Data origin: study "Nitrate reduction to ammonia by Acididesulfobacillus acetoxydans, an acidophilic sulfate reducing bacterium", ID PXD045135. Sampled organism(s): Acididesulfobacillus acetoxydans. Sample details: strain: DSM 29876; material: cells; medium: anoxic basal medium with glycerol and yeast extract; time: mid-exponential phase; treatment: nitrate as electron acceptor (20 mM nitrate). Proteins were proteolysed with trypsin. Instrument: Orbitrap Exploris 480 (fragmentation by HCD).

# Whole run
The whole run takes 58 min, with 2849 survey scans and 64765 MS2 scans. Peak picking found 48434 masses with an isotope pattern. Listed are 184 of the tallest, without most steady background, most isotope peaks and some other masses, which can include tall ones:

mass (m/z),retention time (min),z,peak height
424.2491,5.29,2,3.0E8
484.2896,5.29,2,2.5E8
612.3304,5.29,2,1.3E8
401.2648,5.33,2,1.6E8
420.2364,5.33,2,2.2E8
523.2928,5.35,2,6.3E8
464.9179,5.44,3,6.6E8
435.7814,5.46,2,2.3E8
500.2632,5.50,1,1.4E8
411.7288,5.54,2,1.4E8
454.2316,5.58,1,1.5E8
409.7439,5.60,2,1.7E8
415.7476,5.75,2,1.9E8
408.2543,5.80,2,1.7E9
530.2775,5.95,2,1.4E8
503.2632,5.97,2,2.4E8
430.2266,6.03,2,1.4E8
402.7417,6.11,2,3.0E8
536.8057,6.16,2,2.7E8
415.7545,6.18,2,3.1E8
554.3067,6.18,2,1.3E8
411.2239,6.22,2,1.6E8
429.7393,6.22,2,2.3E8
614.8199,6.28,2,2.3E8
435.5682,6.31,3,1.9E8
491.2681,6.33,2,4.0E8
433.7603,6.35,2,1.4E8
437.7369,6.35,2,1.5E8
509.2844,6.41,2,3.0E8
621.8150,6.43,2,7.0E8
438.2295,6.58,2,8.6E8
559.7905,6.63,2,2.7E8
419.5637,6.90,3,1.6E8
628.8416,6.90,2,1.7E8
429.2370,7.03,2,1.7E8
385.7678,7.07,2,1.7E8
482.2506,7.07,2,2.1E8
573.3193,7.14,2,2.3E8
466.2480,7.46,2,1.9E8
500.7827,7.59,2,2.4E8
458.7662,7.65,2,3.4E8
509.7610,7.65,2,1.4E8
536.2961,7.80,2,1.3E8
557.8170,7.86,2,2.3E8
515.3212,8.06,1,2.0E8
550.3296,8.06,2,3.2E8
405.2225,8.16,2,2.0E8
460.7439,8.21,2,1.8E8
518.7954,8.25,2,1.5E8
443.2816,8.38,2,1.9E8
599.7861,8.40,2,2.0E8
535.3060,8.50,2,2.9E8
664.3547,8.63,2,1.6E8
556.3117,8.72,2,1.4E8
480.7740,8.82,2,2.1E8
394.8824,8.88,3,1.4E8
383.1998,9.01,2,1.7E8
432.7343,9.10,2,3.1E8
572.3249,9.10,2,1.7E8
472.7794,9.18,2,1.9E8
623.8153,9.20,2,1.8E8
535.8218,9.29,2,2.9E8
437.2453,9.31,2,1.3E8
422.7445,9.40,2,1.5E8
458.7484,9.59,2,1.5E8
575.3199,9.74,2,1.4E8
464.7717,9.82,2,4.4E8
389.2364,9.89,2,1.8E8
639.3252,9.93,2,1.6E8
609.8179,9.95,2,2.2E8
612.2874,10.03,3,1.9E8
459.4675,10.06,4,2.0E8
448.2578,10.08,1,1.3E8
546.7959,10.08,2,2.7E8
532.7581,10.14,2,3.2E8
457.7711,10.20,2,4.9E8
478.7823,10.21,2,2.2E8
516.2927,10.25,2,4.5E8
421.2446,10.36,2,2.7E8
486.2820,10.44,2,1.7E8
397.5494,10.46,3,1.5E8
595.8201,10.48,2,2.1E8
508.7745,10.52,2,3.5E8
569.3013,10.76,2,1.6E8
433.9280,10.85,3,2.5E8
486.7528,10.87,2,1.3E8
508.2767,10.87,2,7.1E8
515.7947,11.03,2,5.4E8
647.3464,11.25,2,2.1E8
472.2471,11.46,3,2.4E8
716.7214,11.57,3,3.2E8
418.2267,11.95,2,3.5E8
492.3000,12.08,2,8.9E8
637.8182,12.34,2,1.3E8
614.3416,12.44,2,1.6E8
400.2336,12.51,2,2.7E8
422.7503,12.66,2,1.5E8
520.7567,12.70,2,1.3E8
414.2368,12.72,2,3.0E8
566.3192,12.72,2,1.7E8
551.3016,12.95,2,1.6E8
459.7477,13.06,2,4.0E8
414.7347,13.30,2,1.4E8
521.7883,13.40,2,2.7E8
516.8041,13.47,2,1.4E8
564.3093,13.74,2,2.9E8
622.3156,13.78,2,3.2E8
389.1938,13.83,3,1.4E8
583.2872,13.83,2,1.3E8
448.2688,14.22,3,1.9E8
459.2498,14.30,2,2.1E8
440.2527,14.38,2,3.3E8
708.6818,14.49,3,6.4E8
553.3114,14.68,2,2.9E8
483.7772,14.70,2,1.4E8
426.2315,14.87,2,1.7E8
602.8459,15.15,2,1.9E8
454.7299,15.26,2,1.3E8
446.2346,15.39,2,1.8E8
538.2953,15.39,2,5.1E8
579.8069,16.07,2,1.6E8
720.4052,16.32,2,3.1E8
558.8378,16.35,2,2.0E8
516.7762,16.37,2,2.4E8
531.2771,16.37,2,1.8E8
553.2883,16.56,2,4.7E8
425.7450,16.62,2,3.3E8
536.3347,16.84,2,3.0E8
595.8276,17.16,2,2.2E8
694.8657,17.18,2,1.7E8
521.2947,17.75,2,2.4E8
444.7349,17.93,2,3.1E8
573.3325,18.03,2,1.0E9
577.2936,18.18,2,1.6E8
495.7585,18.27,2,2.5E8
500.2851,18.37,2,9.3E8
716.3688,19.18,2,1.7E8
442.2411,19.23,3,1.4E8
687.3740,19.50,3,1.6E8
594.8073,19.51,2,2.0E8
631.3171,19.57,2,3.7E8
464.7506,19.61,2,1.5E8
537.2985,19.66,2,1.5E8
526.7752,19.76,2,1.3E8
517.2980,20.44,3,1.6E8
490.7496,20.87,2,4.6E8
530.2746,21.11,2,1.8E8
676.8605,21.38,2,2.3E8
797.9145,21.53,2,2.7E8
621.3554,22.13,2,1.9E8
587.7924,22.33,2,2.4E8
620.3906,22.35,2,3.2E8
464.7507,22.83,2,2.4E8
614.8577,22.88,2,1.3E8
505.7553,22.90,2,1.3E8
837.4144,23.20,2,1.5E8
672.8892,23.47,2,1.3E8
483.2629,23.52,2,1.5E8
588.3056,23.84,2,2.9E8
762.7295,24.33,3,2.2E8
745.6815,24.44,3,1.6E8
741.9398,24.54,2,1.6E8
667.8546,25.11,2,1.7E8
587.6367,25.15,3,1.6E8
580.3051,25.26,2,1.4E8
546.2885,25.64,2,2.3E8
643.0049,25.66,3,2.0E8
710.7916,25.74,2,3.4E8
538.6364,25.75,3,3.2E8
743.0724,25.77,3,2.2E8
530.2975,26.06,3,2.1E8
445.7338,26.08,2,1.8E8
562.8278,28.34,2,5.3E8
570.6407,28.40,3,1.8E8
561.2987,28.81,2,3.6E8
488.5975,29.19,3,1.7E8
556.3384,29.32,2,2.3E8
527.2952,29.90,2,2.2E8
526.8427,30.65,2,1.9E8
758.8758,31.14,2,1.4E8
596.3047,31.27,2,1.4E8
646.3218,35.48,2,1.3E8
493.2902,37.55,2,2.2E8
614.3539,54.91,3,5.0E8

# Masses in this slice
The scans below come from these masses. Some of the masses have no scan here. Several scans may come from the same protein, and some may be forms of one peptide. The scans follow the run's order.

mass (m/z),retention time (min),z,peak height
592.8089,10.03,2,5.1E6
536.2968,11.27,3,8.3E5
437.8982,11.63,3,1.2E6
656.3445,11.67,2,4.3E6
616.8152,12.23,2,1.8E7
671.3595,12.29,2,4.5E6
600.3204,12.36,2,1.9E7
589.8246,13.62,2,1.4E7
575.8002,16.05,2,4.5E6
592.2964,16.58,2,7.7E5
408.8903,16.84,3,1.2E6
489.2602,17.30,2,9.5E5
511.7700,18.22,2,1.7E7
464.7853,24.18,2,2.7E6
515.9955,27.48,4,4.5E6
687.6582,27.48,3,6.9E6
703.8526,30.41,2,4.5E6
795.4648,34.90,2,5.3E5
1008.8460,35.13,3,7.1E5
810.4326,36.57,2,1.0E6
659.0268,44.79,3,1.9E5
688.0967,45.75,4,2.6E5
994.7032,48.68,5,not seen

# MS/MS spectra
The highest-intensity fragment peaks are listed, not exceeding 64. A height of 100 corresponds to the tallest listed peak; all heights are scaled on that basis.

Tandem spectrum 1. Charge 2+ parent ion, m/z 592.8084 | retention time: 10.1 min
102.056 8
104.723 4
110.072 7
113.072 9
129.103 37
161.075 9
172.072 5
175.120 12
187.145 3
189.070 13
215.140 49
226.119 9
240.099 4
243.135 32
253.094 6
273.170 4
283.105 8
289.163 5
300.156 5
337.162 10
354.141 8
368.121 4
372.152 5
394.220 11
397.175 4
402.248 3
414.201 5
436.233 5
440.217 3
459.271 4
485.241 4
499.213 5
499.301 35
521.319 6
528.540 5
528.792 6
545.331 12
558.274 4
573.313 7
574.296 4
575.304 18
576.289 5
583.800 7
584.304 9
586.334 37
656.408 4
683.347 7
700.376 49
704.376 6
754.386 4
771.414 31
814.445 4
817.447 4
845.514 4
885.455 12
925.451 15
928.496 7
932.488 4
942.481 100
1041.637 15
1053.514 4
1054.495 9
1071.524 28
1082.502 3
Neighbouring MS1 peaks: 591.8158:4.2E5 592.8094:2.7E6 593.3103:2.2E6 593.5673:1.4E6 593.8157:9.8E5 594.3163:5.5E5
Assigned peaks: 175.120 -> y1; 289.163 -> y2; 402.248 -> y3; 499.301 -> y4; 586.334 -> y5; 700.376 -> y6; 771.414 -> y7; 885.455 -> y8; 942.481 -> y9; 1071.524 -> y10; 243.135 -> b2; 300.156 -> b3; 414.201 -> b4; 485.241 -> b5; 683.347 -> y6-NH3; 754.386 -> y7-NH3; 925.451 -> y9-NH3; 1053.514 -> y10-H2O; 1054.495 -> y10-NH3; 397.175 -> b4-NH3; 215.140 -> a2; 583.800 -> p-H2O 2+; 172.072 -> GN internal; 372.152 -> EGNA internal; 102.056 -> imm. E; 584.304 -> p-H2O 2+ 13C
Likeliest peptide: IEGNANSPLNR
Probability correct: 99%
Other contenders: nothing close
Source protein: Nitrate reductase (DEACI_2562, A0A8S0WZB7)

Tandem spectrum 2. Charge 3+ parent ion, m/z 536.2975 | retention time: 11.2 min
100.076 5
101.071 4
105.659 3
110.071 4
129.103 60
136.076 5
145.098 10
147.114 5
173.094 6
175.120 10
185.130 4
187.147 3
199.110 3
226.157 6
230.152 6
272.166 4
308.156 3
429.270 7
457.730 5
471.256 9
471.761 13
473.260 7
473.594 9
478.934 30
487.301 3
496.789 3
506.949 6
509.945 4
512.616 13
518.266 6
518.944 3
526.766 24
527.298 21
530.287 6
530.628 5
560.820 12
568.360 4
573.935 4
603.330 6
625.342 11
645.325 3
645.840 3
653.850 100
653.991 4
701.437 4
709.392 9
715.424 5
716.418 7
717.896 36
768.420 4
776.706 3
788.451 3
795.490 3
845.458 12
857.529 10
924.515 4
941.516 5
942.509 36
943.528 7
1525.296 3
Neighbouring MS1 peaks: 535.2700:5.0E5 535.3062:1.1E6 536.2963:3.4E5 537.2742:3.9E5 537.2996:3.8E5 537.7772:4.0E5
Assigned peaks: 175.120 -> y1; 496.789 -> y8 2+; 560.820 -> y9 2+; 625.342 -> y10 2+; 653.850 -> y11 2+; 717.896 -> y12 2+; 478.934 -> y12 3+; 768.420 -> y13 2+; 512.616 -> y13 3+; 173.094 -> b2; 308.156 -> b6 2+; 645.325 -> y11-NH3 2+; 709.392 -> y12-NH3 2+; 145.098 -> a2; 530.287 -> p-H2O 3+; 530.628 -> p-NH3 3+; 101.071 -> imm. Q
Likeliest peptide: ATKGEQTFTQAIRR
Probability correct: 99%
Other contenders: nothing close
Source protein: Nitrate reductase (DEACI_2562, A0A8S0WZB7)

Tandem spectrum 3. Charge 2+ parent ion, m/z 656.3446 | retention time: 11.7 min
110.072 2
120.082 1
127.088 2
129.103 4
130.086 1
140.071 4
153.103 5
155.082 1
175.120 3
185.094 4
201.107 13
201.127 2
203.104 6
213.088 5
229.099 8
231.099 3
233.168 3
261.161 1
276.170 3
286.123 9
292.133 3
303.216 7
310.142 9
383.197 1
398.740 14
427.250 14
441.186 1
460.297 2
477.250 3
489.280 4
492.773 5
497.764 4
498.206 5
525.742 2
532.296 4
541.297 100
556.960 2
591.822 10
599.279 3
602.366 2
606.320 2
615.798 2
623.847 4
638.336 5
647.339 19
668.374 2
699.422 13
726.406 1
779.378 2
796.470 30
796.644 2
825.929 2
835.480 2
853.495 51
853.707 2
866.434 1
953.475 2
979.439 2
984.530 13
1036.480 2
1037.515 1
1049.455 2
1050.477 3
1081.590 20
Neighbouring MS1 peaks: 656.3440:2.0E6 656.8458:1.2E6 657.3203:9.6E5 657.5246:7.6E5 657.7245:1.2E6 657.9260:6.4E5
Assigned peaks: 303.216 -> y2; 489.280 -> y4; 602.366 -> y5; 699.422 -> y6; 796.470 -> y7; 398.740 -> y7 2+; 853.495 -> y8; 427.250 -> y8 2+; 984.530 -> y9; 492.773 -> y9 2+; 1081.590 -> y10; 541.297 -> y10 2+; 591.822 -> y11 2+; 231.099 -> b2; 129.103 -> y1-H2O; 130.086 -> y1-NH3; 835.480 -> y8-H2O; 532.296 -> y10-H2O 2+; 213.088 -> b2-H2O; 310.142 -> b3-H2O; 441.186 -> b4-H2O; 498.206 -> b5-H2O; 203.104 -> a2; 647.339 -> p-H2O 2+; 127.088 -> GP-CO internal; 155.082 -> GP internal; 286.123 -> PMG internal
Likeliest peptide: ETPMGPPLADRK
Probability correct: 99%
Other contenders: nothing close
Source protein: Methylene-fatty-acyl-phospholipid synthase/demethylmenaquinone methyltransferase (DEACI_2567, A0A8S0XC23)

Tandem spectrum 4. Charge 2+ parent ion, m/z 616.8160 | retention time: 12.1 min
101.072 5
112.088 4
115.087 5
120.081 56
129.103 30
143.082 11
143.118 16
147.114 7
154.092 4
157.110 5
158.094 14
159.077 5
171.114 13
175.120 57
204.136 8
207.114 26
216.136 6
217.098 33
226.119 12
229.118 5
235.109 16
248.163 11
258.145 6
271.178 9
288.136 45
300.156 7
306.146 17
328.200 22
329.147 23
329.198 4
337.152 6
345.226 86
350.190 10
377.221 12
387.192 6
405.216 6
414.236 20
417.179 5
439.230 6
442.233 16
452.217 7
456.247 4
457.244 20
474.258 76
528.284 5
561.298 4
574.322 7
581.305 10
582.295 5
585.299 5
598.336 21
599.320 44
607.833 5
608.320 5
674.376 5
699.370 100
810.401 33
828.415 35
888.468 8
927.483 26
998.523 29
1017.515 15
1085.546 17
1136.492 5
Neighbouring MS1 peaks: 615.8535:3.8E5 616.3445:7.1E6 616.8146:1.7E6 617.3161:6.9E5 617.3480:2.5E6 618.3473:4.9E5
Assigned peaks: 147.114 -> y1; 248.163 -> y2; 474.258 -> y4; 699.370 -> y6; 350.190 -> y6 2+; 828.415 -> y7; 927.483 -> y8; 998.523 -> y9; 1085.546 -> y10; 235.109 -> b2; 306.146 -> b3; 405.216 -> b4; 129.103 -> y1-H2O; 456.247 -> y4-H2O; 810.401 -> y7-H2O; 217.098 -> b2-H2O; 288.136 -> b3-H2O; 207.114 -> a2; 377.221 -> a4; 143.118 -> AV-CO internal; 159.077 -> SA internal; 171.114 -> AV internal; 226.119 -> PQ internal; 229.118 -> VE internal; 258.145 -> SAV internal; 300.156 -> AVE internal; 387.192 -> SAVE internal; 452.217 -> EPQP internal; 101.072 -> imm. Q; 120.081 -> imm. F
Likeliest peptide: FSAVEPQPETK
Probability correct: 99%
Other contenders: nothing close
Source protein: Nitrate reductase (DEACI_2562, A0A8S0WZB7)

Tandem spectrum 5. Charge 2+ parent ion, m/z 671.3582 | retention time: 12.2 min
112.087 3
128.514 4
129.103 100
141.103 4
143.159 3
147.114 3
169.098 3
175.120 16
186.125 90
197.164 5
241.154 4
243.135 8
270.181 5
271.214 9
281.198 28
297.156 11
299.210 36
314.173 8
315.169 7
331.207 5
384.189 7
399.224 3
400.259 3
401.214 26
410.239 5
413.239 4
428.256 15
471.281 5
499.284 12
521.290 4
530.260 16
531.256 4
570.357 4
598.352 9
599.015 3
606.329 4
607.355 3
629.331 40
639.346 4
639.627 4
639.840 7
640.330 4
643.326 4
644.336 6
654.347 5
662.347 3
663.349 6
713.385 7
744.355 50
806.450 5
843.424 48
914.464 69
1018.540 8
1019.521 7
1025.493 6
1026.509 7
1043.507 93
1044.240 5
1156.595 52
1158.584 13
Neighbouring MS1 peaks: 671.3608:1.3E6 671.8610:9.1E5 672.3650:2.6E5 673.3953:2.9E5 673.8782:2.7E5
Assigned peaks: 175.120 -> y1; 401.214 -> y3; 530.260 -> y4; 629.331 -> y5; 744.355 -> y6; 843.424 -> y7; 914.464 -> y8; 1043.507 -> y9; 1156.595 -> y10; 186.125 -> b2; 299.210 -> b3; 428.256 -> b4; 499.284 -> b5; 598.352 -> b6; 713.385 -> b7; 384.189 -> y3-NH3; 1025.493 -> y9-H2O; 169.098 -> b2-NH3; 281.198 -> b3-H2O; 410.239 -> b4-H2O; 271.214 -> a3; 400.259 -> a4; 662.347 -> p-H2O 2+; 243.135 -> IE internal; 314.173 -> IEA internal; 413.239 -> IEAV internal; 112.087 -> imm. R-NH3
Likeliest peptide: GKIEAVDVEPER
Probability correct: 99%
Other contenders: nothing close
Source protein: Methylene-fatty-acyl-phospholipid synthase/demethylmenaquinone methyltransferase (DEACI_2567, A0A8S0XC23)

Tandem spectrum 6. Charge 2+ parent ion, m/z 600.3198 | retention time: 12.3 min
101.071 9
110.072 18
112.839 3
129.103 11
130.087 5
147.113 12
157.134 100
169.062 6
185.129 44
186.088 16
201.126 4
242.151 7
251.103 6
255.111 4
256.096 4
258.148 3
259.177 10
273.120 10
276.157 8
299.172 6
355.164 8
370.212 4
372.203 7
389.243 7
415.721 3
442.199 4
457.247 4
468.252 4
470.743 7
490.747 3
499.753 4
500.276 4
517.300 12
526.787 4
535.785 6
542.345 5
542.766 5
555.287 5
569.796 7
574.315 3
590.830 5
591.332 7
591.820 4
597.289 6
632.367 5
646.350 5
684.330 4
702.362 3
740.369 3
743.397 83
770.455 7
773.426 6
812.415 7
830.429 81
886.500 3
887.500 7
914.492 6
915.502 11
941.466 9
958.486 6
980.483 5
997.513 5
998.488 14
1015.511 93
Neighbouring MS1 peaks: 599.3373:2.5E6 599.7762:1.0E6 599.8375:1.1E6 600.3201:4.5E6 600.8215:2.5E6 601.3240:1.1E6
Assigned peaks: 147.113 -> y1; 276.157 -> y2; 389.243 -> y3; 517.300 -> y4; 646.350 -> y5; 743.397 -> y6; 372.203 -> y6 2+; 830.429 -> y7; 415.721 -> y7 2+; 958.486 -> y8; 1015.511 -> y9; 185.129 -> b2; 242.151 -> b3; 370.212 -> b4; 457.247 -> b5; 129.103 -> y1-H2O; 130.087 -> y1-NH3; 258.148 -> y2-H2O; 500.276 -> y4-NH3; 812.415 -> y7-H2O; 941.466 -> y8-NH3; 470.743 -> y8-H2O 2+; 998.488 -> y9-NH3; 157.134 -> a2; 186.088 -> GQ internal; 255.111 -> GQS-H2O internal; 273.120 -> GQS internal; 299.172 -> LGQ internal; 355.164 -> PEQ internal; 442.199 -> QSPE internal; 597.289 -> PEQLE internal; 101.071 -> imm. Q
Likeliest peptide: ALGQSPEQLEK
Probability correct: 99%
Other contenders: nothing close
Source protein: Nitrate reductase (DEACI_2562, A0A8S0WZB7)

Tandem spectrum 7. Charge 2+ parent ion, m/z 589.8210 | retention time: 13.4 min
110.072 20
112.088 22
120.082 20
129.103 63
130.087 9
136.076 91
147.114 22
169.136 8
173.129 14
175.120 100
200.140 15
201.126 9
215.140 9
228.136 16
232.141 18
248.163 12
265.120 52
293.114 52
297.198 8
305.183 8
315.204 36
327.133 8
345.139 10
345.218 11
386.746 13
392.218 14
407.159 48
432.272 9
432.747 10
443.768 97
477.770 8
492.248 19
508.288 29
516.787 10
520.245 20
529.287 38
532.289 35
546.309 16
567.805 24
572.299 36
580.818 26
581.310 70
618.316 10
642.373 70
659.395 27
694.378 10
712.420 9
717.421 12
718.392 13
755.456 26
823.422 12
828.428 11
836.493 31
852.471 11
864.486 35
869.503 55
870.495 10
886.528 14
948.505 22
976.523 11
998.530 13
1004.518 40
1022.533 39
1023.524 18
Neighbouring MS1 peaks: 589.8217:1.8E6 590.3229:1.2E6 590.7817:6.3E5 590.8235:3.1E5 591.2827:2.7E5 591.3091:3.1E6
Assigned peaks: 175.120 -> y1; 432.272 -> y3; 546.309 -> y4; 659.395 -> y5; 386.746 -> y6 2+; 886.528 -> y7; 443.768 -> y7 2+; 508.288 -> y8 2+; 293.114 -> b2; 407.159 -> b3; 520.245 -> b4; 1004.518 -> b8; 529.287 -> y4-NH3; 642.373 -> y5-NH3; 755.456 -> y6-NH3; 869.503 -> y7-NH3; 998.530 -> y8-NH3; 265.120 -> a2; 492.248 -> a4; 976.523 -> a8; 580.818 -> p-H2O 2+; 581.310 -> p-NH3 2+; 200.140 -> NI-CO internal; 228.136 -> NI internal; 112.088 -> imm. R-NH3; 136.076 -> imm. Y
Likeliest peptide: YENILNTRR
Probability correct: 99%
Other contenders: nothing close
Source protein: Nitrate reductase (DEACI_2562, A0A8S0WZB7)

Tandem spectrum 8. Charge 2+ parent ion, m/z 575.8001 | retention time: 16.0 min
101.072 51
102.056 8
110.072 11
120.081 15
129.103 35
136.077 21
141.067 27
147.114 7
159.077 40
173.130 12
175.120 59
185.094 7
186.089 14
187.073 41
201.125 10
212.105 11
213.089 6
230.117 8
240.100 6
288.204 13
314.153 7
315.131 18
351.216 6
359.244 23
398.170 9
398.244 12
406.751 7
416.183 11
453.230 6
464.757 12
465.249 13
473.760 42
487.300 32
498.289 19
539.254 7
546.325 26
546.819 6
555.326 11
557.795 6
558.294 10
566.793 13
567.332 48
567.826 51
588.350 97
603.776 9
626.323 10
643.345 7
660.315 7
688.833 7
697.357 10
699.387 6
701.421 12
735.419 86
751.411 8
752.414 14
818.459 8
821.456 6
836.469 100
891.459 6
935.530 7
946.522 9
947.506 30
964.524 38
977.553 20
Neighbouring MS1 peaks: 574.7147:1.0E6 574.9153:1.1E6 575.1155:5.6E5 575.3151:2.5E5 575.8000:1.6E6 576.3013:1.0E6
Assigned peaks: 175.120 -> y1; 288.204 -> y2; 359.244 -> y3; 487.300 -> y4; 588.350 -> y5; 735.419 -> y6; 836.469 -> y7; 964.524 -> y8; 187.073 -> b2; 315.131 -> b3; 416.183 -> b4; 818.459 -> y7-H2O; 946.522 -> y8-H2O; 947.506 -> y8-NH3; 473.760 -> y8-H2O 2+; 398.170 -> b4-H2O; 159.077 -> a2; 566.793 -> p-H2O 2+; 212.105 -> QT-H2O internal; 230.117 -> QT internal; 101.072 -> imm. Q; 102.056 -> imm. E; 120.081 -> imm. F
Likeliest peptide: GEQTFTQAIR
Probability correct: 99%
Other contenders: nothing close
Source protein: Nitrate reductase (DEACI_2562, A0A8S0WZB7)

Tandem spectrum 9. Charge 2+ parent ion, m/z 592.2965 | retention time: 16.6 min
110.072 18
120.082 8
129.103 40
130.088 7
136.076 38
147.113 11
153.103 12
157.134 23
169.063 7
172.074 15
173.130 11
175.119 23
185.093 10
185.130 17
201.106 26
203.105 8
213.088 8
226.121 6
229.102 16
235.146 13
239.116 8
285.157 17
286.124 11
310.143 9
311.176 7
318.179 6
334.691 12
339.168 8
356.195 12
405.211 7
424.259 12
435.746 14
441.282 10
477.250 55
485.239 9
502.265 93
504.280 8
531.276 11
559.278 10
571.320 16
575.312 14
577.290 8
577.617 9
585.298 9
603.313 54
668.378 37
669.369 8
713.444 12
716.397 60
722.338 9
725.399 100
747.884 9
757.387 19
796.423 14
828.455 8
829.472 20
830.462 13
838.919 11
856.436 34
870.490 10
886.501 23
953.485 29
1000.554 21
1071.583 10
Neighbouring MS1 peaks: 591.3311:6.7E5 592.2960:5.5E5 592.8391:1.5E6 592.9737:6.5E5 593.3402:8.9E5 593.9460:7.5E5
Against scan 3, this peptide measures about 128.10 Da lighter. Moved by the same mass, divided by the ion's charge: that scan's y2 to 175.119 (y1 here), y6 to 571.320 (y5 here), y7 to 668.378 (y6 here), y7 2+ to 334.691 (y6 2+ here), y8 to 725.399 (y7 here).
Assigned peaks: 175.119 -> y1; 571.320 -> y5; 668.378 -> y6; 334.691 -> y6 2+; 725.399 -> y7; 856.436 -> y8; 953.485 -> y9; 477.250 -> y9 2+; 213.088 -> b2-H2O; 310.143 -> b3-H2O; 203.105 -> a2; 286.124 -> PMG internal
Likeliest peptide: ETPMGPPLADR
Probability correct: 99%
Other contenders: nothing close
Source protein: Methylene-fatty-acyl-phospholipid synthase/demethylmenaquinone methyltransferase (DEACI_2567, A0A8S0XC23)
Another precursor seems to contribute: LANGLLTPSNGK (2+, m/z 592.84): 147.113 -> y1; 185.130 -> b2; 318.179 -> y3; 356.195 -> b4; 405.211 -> y4; 502.265 -> y5; 603.313 -> y6; 716.397 -> y7; 886.501 -> y9; 1071.583 -> y11

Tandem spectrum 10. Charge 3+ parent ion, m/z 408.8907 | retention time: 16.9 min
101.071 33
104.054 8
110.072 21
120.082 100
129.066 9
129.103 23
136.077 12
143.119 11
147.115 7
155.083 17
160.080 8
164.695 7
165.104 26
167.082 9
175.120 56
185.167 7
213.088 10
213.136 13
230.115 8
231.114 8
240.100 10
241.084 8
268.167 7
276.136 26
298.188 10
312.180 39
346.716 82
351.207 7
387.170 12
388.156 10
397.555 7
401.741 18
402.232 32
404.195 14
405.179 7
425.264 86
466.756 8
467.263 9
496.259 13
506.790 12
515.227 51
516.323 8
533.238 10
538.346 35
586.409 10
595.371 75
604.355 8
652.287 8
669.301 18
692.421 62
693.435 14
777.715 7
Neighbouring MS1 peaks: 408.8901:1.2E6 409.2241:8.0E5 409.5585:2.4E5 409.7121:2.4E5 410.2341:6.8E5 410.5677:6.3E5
Assigned peaks: 175.120 -> y1; 312.180 -> y2; 425.264 -> y3; 213.136 -> y3 2+; 538.346 -> y4; 595.371 -> y5; 298.188 -> y5 2+; 692.421 -> y6; 346.716 -> y6 2+; 405.179 -> b3; 533.238 -> b4; 402.232 -> y7-NH3 2+; 240.100 -> b2-H2O; 241.084 -> b2-NH3; 387.170 -> b3-H2O; 388.156 -> b3-NH3; 515.227 -> b4-H2O; 669.301 -> b6-H2O; 101.071 -> a1; 230.115 -> a2; 155.083 -> PG internal; 268.167 -> PGI internal; 276.136 -> FQ internal; 110.072 -> imm. H; 120.082 -> imm. F
Likeliest peptide: QEFQPGILHR
Probability correct: 99%
Other contenders: nothing close
Source protein: Calycin-like (DEACI_0387, A0A8S0X344)

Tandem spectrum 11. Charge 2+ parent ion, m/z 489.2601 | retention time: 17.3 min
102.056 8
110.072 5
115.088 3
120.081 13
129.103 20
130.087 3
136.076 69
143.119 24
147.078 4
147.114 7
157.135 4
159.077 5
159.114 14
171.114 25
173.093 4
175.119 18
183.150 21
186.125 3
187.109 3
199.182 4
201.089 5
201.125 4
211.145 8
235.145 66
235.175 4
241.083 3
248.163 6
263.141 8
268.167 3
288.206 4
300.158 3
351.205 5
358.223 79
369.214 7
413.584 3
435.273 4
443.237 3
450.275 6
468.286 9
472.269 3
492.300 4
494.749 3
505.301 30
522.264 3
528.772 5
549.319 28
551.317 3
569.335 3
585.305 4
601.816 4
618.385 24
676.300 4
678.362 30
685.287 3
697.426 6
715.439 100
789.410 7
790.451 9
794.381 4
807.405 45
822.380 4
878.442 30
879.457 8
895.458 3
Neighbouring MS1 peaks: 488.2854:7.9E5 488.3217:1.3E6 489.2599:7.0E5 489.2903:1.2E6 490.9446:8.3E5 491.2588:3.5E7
Assigned peaks: 175.119 -> y1; 288.206 -> y2; 435.273 -> y3; 492.300 -> y4; 549.319 -> y5; 678.362 -> y6; 807.405 -> y7; 878.442 -> y8; 171.114 -> b2; 300.158 -> b3; 143.119 -> a2; 102.056 -> imm. E; 120.081 -> imm. F
Likeliest peptide: VAEEGGFLR
Probability correct: 99%
Other contenders: nothing close
Source protein: CoB--CoM heterodisulfide reductase-like protein (DEACI_1299, A0A8S0XXL2)

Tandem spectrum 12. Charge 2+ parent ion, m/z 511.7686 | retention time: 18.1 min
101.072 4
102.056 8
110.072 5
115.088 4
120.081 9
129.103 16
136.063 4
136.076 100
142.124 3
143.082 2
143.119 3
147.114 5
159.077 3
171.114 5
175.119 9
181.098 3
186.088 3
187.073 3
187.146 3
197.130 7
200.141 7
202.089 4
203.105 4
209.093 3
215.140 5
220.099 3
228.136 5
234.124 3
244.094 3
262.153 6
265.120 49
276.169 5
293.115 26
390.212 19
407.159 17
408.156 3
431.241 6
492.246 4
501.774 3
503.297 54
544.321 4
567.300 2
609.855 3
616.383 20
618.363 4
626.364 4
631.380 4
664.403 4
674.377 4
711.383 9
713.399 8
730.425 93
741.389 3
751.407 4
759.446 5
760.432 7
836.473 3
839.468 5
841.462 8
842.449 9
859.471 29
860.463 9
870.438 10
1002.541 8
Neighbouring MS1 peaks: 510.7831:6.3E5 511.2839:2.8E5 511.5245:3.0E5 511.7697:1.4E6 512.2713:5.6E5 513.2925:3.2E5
Compared with scan 7, the neutral mass is about 156.10 Da lighter. Shared peaks include scan 7's b2, b3 and y1. Moved by the same mass: scan 7's y3 to 276.169 (y2 here), y4 to 390.212 (y3 here), y5 to 503.297 (y4 here), y7 to 730.425 (y6 here).
Assigned peaks: 175.119 -> y1; 276.169 -> y2; 390.212 -> y3; 503.297 -> y4; 616.383 -> y5; 730.425 -> y6; 859.471 -> y7; 293.115 -> b2; 407.159 -> b3; 713.399 -> y6-NH3; 841.462 -> y7-H2O; 842.449 -> y7-NH3; 265.120 -> a2; 200.141 -> NI-CO internal; 228.136 -> NI internal; 244.094 -> EN internal; 102.056 -> imm. E; 136.076 -> imm. Y
Likeliest peptide: YENILNTR
Probability correct: 99%
Other contenders: nothing close
Source protein: Nitrate reductase (DEACI_2562, A0A8S0WZB7)

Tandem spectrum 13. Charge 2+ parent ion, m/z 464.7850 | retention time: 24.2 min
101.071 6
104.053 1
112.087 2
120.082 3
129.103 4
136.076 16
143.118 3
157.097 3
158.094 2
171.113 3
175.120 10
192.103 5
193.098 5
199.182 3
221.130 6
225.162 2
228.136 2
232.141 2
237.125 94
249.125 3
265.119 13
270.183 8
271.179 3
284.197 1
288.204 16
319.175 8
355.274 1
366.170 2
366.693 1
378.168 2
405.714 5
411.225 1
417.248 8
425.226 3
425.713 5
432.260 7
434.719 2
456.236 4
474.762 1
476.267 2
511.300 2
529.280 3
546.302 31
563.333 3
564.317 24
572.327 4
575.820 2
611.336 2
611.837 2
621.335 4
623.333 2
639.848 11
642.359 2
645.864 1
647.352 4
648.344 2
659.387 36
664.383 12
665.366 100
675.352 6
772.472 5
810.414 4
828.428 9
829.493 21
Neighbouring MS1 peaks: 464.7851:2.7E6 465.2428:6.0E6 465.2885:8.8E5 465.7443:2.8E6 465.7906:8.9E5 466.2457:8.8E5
Assigned peaks: 175.120 -> y1; 232.141 -> y2; 319.175 -> y3; 432.260 -> y4; 546.302 -> y5; 659.387 -> y6; 772.472 -> y7; 829.493 -> y8; 157.097 -> b2; 270.183 -> b3; 158.094 -> y1-NH3; 529.280 -> y5-NH3; 642.359 -> y6-NH3; 129.103 -> a2; 284.197 -> GIL internal; 112.087 -> imm. R-NH3
Likeliest peptide: VGILNLSGR
Probability correct: 99%
Other contenders: nothing close
Source protein: Metallophosphoesterase (DEACI_0365, A0A8S0X6F9)
Another precursor seems to contribute: TYTFELR (2+, m/z 465.24): 265.119 -> b2; 288.204 -> y2; 366.170 -> b3; 417.248 -> y3; 564.317 -> y4; 665.366 -> y5; 828.428 -> y6

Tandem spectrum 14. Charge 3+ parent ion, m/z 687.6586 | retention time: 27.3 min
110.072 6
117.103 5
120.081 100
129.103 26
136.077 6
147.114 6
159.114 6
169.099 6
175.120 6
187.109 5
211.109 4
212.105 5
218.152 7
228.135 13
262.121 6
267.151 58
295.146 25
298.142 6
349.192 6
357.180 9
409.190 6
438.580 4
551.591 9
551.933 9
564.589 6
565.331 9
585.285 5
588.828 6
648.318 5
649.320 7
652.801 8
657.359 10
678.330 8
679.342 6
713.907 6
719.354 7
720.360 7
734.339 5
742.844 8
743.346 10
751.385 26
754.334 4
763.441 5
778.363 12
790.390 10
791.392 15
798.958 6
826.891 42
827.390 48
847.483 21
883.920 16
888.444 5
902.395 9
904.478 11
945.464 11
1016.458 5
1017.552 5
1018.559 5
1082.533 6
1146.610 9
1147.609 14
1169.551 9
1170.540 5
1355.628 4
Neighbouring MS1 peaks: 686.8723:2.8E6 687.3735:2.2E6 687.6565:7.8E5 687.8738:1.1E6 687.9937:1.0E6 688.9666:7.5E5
Assigned peaks: 147.114 -> y1; 218.152 -> y2; 349.192 -> y3; 751.385 -> y7; 888.444 -> y8; 945.464 -> y9; 1082.533 -> y10; 1169.551 -> y11; 585.285 -> y11 2+; 1355.628 -> y12; 678.330 -> y12 2+; 742.844 -> y13 2+; 778.363 -> y14 2+; 826.891 -> y15 2+; 883.920 -> y16 2+; 295.146 -> b2; 409.190 -> b3; 129.103 -> y1-H2O; 734.339 -> y13-NH3 2+; 267.151 -> a2; 169.099 -> PA internal; 212.105 -> NP internal; 262.121 -> FN internal; 298.142 -> PAE internal; 110.072 -> imm. H; 120.081 -> imm. F; 743.346 -> y13 2+ 13C; 827.390 -> y15 2+ 13C
Likeliest peptide: FFNPAEWSHGHPSFAMAK
Probability correct: 99%
Other contenders: nothing close
Source protein: Nitrate reductase (DEACI_2562, A0A8S0WZB7)
Another precursor seems to contribute: VQELLAAGMDVAR (2+, m/z 686.87): 175.120 -> y1; 228.135 -> b2; 357.180 -> b3; 648.318 -> y6; 719.354 -> y7; 790.390 -> y8

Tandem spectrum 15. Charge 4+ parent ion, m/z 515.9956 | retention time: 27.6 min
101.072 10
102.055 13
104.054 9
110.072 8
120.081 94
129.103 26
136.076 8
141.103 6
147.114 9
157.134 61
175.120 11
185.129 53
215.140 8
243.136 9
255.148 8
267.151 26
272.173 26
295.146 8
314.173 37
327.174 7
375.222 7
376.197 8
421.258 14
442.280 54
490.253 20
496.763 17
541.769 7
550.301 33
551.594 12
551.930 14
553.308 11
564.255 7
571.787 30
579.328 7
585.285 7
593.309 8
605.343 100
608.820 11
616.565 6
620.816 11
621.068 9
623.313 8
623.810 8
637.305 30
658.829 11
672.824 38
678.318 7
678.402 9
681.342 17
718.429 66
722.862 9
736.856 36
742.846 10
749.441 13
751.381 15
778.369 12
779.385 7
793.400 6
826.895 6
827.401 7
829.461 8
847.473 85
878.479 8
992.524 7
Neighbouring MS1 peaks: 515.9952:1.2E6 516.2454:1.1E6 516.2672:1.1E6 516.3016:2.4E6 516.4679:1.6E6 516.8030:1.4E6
Same neutral mass as scan 14, in a different charge state and at about the same time. Shared peaks include that scan's b2, y1, y7, y11 2+, y12 2+, y13 2+, y14 2+ and y15 2+.
Assigned peaks: 147.114 -> y1; 751.381 -> y7; 376.197 -> y7 2+; 541.769 -> y10 2+; 585.285 -> y11 2+; 678.318 -> y12 2+; 742.846 -> y13 2+; 778.369 -> y14 2+; 826.895 -> y15 2+; 551.594 -> y15 3+; 295.146 -> b2; 129.103 -> y1-H2O; 637.305 -> y6-NH3; 267.151 -> a2; 102.055 -> imm. E; 104.054 -> imm. M; 110.072 -> imm. H; 120.081 -> imm. F; 551.930 -> y15 3+ 13C; 827.401 -> y15 2+ 13C
Likeliest peptide: FFNPAEWSHGHPSFAMAK
Probability correct: 99%
Other contenders: nothing close
Source protein: Nitrate reductase (DEACI_2562, A0A8S0WZB7)
Another precursor seems to contribute: PIRPDERDYMAQINEAKEFVR (5+, m/z 516.26): 175.120 -> y1; 421.258 -> y3; 550.301 -> y4; 579.328 -> b5; 678.402 -> y5; 749.441 -> y6; 878.479 -> y7; 992.524 -> y8

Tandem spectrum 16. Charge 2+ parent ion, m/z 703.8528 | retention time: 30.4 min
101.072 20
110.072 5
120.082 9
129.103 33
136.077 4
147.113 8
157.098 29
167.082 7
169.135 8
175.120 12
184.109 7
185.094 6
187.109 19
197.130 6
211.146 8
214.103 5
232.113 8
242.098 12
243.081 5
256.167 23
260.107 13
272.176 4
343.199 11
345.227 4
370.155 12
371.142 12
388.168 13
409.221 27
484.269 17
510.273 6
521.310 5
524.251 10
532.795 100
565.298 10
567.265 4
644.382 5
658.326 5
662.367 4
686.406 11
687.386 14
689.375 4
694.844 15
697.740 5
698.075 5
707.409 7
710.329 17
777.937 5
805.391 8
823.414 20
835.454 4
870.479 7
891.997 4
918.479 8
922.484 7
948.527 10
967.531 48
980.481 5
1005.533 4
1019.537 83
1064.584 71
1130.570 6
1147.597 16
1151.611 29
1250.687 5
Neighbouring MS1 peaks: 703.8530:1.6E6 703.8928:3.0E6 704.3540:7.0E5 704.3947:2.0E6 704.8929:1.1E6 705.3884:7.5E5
Assigned peaks: 409.221 -> y3; 524.251 -> y4; 710.329 -> y5; 823.414 -> y6; 922.484 -> y7; 1019.537 -> y8; 510.273 -> y8 2+; 1147.597 -> y9; 260.107 -> b2; 388.168 -> b3; 1130.570 -> y9-NH3; 565.298 -> y9-H2O 2+; 242.098 -> b2-H2O; 243.081 -> b2-NH3; 370.155 -> b3-H2O; 371.142 -> b3-NH3; 567.265 -> b5-NH3; 980.481 -> b8-H2O; 101.072 -> a1; 232.113 -> a2; 694.844 -> p-H2O 2+; 136.077 -> imm. Y
Likeliest peptide: QMQPVLWDYRA
Probability correct: 99%
Other contenders: nothing close
Source protein: Dipicolinic acid synthetase, subunit B (DEACI_0974, A0A8S0VY25)
Another precursor seems to contribute: GVVSPPYSVNFLK (2+, m/z 703.89): 147.113 -> y1; 157.098 -> b2; 256.167 -> b3; 343.199 -> b4; 521.310 -> y4; 707.409 -> y6; 870.479 -> y7; 967.531 -> y8; 1064.584 -> y9; 1151.611 -> y10; 1250.687 -> y11

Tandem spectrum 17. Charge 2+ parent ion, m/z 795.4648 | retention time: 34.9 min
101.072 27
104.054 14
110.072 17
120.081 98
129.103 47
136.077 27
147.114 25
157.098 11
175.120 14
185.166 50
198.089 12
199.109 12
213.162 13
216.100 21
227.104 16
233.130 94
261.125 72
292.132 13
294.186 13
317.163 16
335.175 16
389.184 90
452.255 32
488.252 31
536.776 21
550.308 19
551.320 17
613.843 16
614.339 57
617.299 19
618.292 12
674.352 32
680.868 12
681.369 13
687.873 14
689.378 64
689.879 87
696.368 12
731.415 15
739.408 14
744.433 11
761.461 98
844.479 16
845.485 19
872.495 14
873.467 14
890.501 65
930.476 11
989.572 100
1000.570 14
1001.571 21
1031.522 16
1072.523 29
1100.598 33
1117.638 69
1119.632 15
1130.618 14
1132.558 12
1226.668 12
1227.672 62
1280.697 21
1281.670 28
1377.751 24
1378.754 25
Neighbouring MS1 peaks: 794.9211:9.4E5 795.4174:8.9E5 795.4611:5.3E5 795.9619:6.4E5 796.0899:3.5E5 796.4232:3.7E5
Assigned peaks: 147.114 -> y1; 294.186 -> y2; 452.255 -> y4; 551.320 -> y5; 761.461 -> y7; 890.501 -> y8; 989.572 -> y9; 1117.638 -> y10; 1280.697 -> y11; 1377.751 -> y12; 689.378 -> y12 2+; 213.162 -> b2; 129.103 -> y1-H2O; 744.433 -> y7-NH3; 872.495 -> y8-H2O; 873.467 -> y8-NH3; 1100.598 -> y10-NH3; 550.308 -> y10-H2O 2+; 680.868 -> y12-NH3 2+; 185.166 -> a2; 199.109 -> EP-CO internal; 227.104 -> EP internal; 233.130 -> PY-CO internal; 261.125 -> PY internal; 292.132 -> YQ internal; 389.184 -> PYQ internal; 488.252 -> VPYQ internal; 617.299 -> PYQVE internal; 101.072 -> imm. Q; 120.081 -> imm. F; 136.077 -> imm. Y; 681.369 -> y12-NH3 2+ 13C; 689.879 -> y12 2+ 13C; 1378.754 -> y12 13C
Likeliest peptide: LVPYQVEPIVSAFK
Probability correct: 90%
Other contenders: nothing close
Source protein: Nitrate reductase (DEACI_2562, A0A8S0WZB7)
Another precursor seems to contribute: AGSFPEGVELAIAEAK (2+, m/z 794.92): 216.100 -> b3; 844.479 -> y8; 1000.570 -> y10; 1226.668 -> y12

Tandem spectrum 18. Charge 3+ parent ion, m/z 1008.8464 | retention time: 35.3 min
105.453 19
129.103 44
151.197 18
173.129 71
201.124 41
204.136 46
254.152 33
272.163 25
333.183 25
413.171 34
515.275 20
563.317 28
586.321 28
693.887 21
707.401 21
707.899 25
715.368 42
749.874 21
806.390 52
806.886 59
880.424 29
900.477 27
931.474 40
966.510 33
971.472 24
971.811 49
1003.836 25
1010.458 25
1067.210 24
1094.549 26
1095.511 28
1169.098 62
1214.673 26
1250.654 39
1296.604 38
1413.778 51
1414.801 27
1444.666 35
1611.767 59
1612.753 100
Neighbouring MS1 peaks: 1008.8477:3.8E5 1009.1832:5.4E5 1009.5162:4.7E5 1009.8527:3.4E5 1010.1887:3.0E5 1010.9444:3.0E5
Assigned peaks: 204.136 -> y2; 333.183 -> y3; 931.474 -> y9; 1094.549 -> y10; 1296.604 -> y12; 1611.767 -> y15; 806.390 -> y15 2+; 201.124 -> b2; 272.163 -> b3; 515.275 -> b5; 586.321 -> b6; 715.368 -> b7; 900.477 -> b9; 1413.778 -> b14; 707.401 -> b14 2+; 129.103 -> y1-H2O; 254.152 -> b3-H2O; 173.129 -> a2; 707.899 -> b14 2+ 13C; 806.886 -> y15 2+ 13C
Likeliest peptide: SIADKAEGKPGVIFPAFSDYGLEEAVEGK
Probability correct: 90%
Other contenders: nothing close
Source protein: Nitrate reductase (DEACI_2562, A0A8S0WZB7)

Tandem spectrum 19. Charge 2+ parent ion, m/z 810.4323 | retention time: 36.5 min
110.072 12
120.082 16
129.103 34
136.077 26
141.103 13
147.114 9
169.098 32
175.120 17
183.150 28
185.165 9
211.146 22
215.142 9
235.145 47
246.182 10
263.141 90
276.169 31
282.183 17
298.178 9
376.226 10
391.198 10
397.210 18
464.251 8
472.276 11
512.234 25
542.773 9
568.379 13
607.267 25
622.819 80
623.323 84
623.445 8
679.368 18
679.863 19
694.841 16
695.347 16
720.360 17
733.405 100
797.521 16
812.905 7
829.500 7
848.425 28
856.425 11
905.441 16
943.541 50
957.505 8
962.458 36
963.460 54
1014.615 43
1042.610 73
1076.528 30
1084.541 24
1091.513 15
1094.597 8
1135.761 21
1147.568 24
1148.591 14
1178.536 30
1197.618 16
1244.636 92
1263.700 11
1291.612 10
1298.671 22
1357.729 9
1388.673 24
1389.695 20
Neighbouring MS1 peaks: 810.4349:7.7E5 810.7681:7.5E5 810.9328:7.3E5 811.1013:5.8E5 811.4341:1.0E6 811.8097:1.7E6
Assigned peaks: 175.120 -> y1; 733.405 -> y7; 848.425 -> y8; 963.460 -> y9; 1076.528 -> y10; 1147.568 -> y11; 1244.636 -> y12; 622.819 -> y12 2+; 1357.729 -> y13; 679.368 -> y13 2+; 263.141 -> b2; 376.226 -> b3; 235.145 -> a2; 282.183 -> LPA internal; 397.210 -> PALD internal; 120.082 -> imm. F; 136.077 -> imm. Y; 623.323 -> y12 2+ 13C; 679.863 -> y13 2+ 13C
Likeliest peptide: VYLPALDDPFSGAVR
Probability correct: 99%
Other contenders: nothing close
Source protein: Metallophosphoesterase (DEACI_0365, A0A8S0X6F9)
Another precursor seems to contribute: VLVRVDFNVPLSEGGQITDDTR (3+, m/z 810.76): 276.169 -> y2; 391.198 -> y3; 720.360 -> y6; 829.500 -> b7; 905.441 -> y8; 943.541 -> b8; 962.458 -> y9; 1042.610 -> b9; 1178.536 -> y11; 1388.673 -> y13

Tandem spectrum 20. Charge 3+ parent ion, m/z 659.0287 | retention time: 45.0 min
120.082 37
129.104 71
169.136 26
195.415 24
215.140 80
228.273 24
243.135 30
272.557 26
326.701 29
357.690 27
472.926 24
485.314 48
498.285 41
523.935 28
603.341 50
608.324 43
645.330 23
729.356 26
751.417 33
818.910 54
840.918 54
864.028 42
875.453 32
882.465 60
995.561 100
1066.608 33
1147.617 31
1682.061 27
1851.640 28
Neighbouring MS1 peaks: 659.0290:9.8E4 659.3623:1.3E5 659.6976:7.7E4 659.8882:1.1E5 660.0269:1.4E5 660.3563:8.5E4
Assigned peaks: 485.314 -> y5; 995.561 -> y9; 498.285 -> y9 2+; 1066.608 -> y10; 243.135 -> b2; 129.104 -> y1-H2O; 215.140 -> a2; 608.324 -> PLYHP internal; 120.082 -> imm. F
Likeliest peptide: EIGMAFLFAPLYHPALGK
Probability correct: 60%
Other contenders: nothing close
Source protein: Anthranilate phosphoribosyltransferase (trpD, A0A8S0WPN4), if the peptide is right

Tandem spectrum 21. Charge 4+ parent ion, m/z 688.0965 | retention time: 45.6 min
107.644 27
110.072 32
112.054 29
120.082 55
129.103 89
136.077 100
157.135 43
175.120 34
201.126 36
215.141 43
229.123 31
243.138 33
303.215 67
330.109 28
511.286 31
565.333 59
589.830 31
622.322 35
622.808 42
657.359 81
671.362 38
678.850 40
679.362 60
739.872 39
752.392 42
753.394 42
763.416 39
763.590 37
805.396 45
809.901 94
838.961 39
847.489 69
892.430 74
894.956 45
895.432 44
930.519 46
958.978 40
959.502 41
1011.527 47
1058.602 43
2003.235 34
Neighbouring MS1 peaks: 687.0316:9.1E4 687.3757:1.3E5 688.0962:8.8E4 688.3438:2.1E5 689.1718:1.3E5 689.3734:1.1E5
Assigned peaks: 175.120 -> y1; 303.215 -> y2; 1011.527 -> y8; 678.850 -> y11 2+; 752.392 -> y12 2+; 809.901 -> y13 2+; 894.956 -> y15 2+; 958.978 -> y17 2+; 229.123 -> b2; 201.126 -> a2; 110.072 -> imm. H; 120.082 -> imm. F; 136.077 -> imm. Y
Likeliest peptide: EVAQELYGAGIDFLTMGNHVWDKR
Probability correct: 90%
Other contenders: nothing close
Source protein: Metallophosphoesterase (DEACI_0365, A0A8S0X6F9)

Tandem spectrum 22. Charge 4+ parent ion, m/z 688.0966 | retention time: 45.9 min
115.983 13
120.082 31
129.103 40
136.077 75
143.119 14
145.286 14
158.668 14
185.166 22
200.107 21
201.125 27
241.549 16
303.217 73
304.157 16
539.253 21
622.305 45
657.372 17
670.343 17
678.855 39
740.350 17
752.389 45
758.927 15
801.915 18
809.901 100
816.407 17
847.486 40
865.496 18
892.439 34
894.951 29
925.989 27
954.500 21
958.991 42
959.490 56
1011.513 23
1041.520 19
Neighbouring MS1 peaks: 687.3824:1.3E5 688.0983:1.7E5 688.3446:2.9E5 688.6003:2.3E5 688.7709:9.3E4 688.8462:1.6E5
The same precursor as scan 21 and at about the same time. The peaks in common include that scan's y2, y8, y11 2+, y12 2+, y13 2+, y15 2+ and y17 2+.
Assigned peaks: 303.217 -> y2; 954.500 -> y7; 1011.513 -> y8; 622.305 -> y10 2+; 678.855 -> y11 2+; 752.389 -> y12 2+; 809.901 -> y13 2+; 894.951 -> y15 2+; 958.991 -> y17 2+; 670.343 -> b6; 539.253 -> b5-H2O; 201.125 -> a2; 200.107 -> AQ internal; 120.082 -> imm. F; 136.077 -> imm. Y; 959.490 -> y17 2+ 13C
Likeliest peptide: EVAQELYGAGIDFLTMGNHVWDKR
Probability correct: 90%
Other contenders: nothing close
Source protein: Metallophosphoesterase (DEACI_0365, A0A8S0X6F9)

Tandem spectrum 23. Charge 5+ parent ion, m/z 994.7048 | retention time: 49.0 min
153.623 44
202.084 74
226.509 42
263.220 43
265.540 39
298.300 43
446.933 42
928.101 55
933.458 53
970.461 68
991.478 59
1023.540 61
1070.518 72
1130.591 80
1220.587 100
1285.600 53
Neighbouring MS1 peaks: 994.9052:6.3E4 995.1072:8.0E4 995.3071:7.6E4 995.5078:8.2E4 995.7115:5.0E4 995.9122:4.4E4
Assigned peaks: nothing assigned
Likeliest peptide: none found

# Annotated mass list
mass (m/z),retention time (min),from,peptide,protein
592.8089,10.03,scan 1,IEGNANSPLNR,Nitrate reductase (A0A8S0WZB7)
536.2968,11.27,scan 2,ATKGEQTFTQAIRR,Nitrate reductase (A0A8S0WZB7)
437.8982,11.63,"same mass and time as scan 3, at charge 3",ETPMGPPLADRK,Methylene-fatty-acyl-phospholipid synthase/demethylmenaquinone methyltransferase (A0A8S0XC23)
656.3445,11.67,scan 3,ETPMGPPLADRK,Methylene-fatty-acyl-phospholipid synthase/demethylmenaquinone methyltransferase (A0A8S0XC23)
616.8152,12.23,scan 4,FSAVEPQPETK,Nitrate reductase (A0A8S0WZB7)
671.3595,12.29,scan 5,GKIEAVDVEPER,Methylene-fatty-acyl-phospholipid synthase/demethylmenaquinone methyltransferase (A0A8S0XC23)
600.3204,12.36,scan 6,ALGQSPEQLEK,Nitrate reductase (A0A8S0WZB7)
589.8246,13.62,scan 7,YENILNTRR,Nitrate reductase (A0A8S0WZB7)
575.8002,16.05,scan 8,GEQTFTQAIR,Nitrate reductase (A0A8S0WZB7)
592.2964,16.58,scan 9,ETPMGPPLADR,Methylene-fatty-acyl-phospholipid synthase/demethylmenaquinone methyltransferase (A0A8S0XC23)
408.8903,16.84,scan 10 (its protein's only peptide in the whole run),QEFQPGILHR,Calycin-like (A0A8S0X344) (rests on one peptide)
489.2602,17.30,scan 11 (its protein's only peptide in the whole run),VAEEGGFLR,CoB--CoM heterodisulfide reductase-like protein (A0A8S0XXL2) (rests on one peptide)
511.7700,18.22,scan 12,YENILNTR,Nitrate reductase (A0A8S0WZB7)
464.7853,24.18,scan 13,VGILNLSGR,Metallophosphoesterase (A0A8S0X6F9)
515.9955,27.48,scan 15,FFNPAEWSHGHPSFAMAK,Nitrate reductase (A0A8S0WZB7)
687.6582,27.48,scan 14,FFNPAEWSHGHPSFAMAK,Nitrate reductase (A0A8S0WZB7)
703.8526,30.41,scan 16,QMQPVLWDYRA,"Dipicolinic acid synthetase, subunit B (A0A8S0VY25)"
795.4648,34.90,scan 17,LVPYQVEPIVSAFK,Nitrate reductase (A0A8S0WZB7)
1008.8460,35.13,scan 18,SIADKAEGKPGVIFPAFSDYGLEEAVEGK,Nitrate reductase (A0A8S0WZB7)
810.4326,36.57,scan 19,VYLPALDDPFSGAVR,Metallophosphoesterase (A0A8S0X6F9)
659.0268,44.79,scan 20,EIGMAFLFAPLYHPALGK (uncertain),"trpD, if the peptide is right"
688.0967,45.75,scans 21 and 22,EVAQELYGAGIDFLTMGNHVWDKR,Metallophosphoesterase (A0A8S0X6F9)
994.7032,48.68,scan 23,not assigned,-

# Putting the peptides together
- Scans 1, 2, 4, 6, 7, 8, 12, 14, 15, 17 and 18: 10 peptides of Nitrate reductase (DEACI_2562, A0A8S0WZB7). These scans cover residues 52-62, 401-409, 468-514, 602-612, 653-666, 675-685 and 866-879 of its 889 residues.
- Scans 3, 5 and 9: 3 peptides of Methylene-fatty-acyl-phospholipid synthase/demethylmenaquinone methyltransferase (DEACI_2567, A0A8S0XC23). These scans cover residues 69-80 and 155-166 of its 204 residues.
- Scans 13, 19, 21 and 22: 3 peptides of Metallophosphoesterase (DEACI_0365, A0A8S0X6F9). These scans cover residues 50-73 and 110-133 of its 259 residues.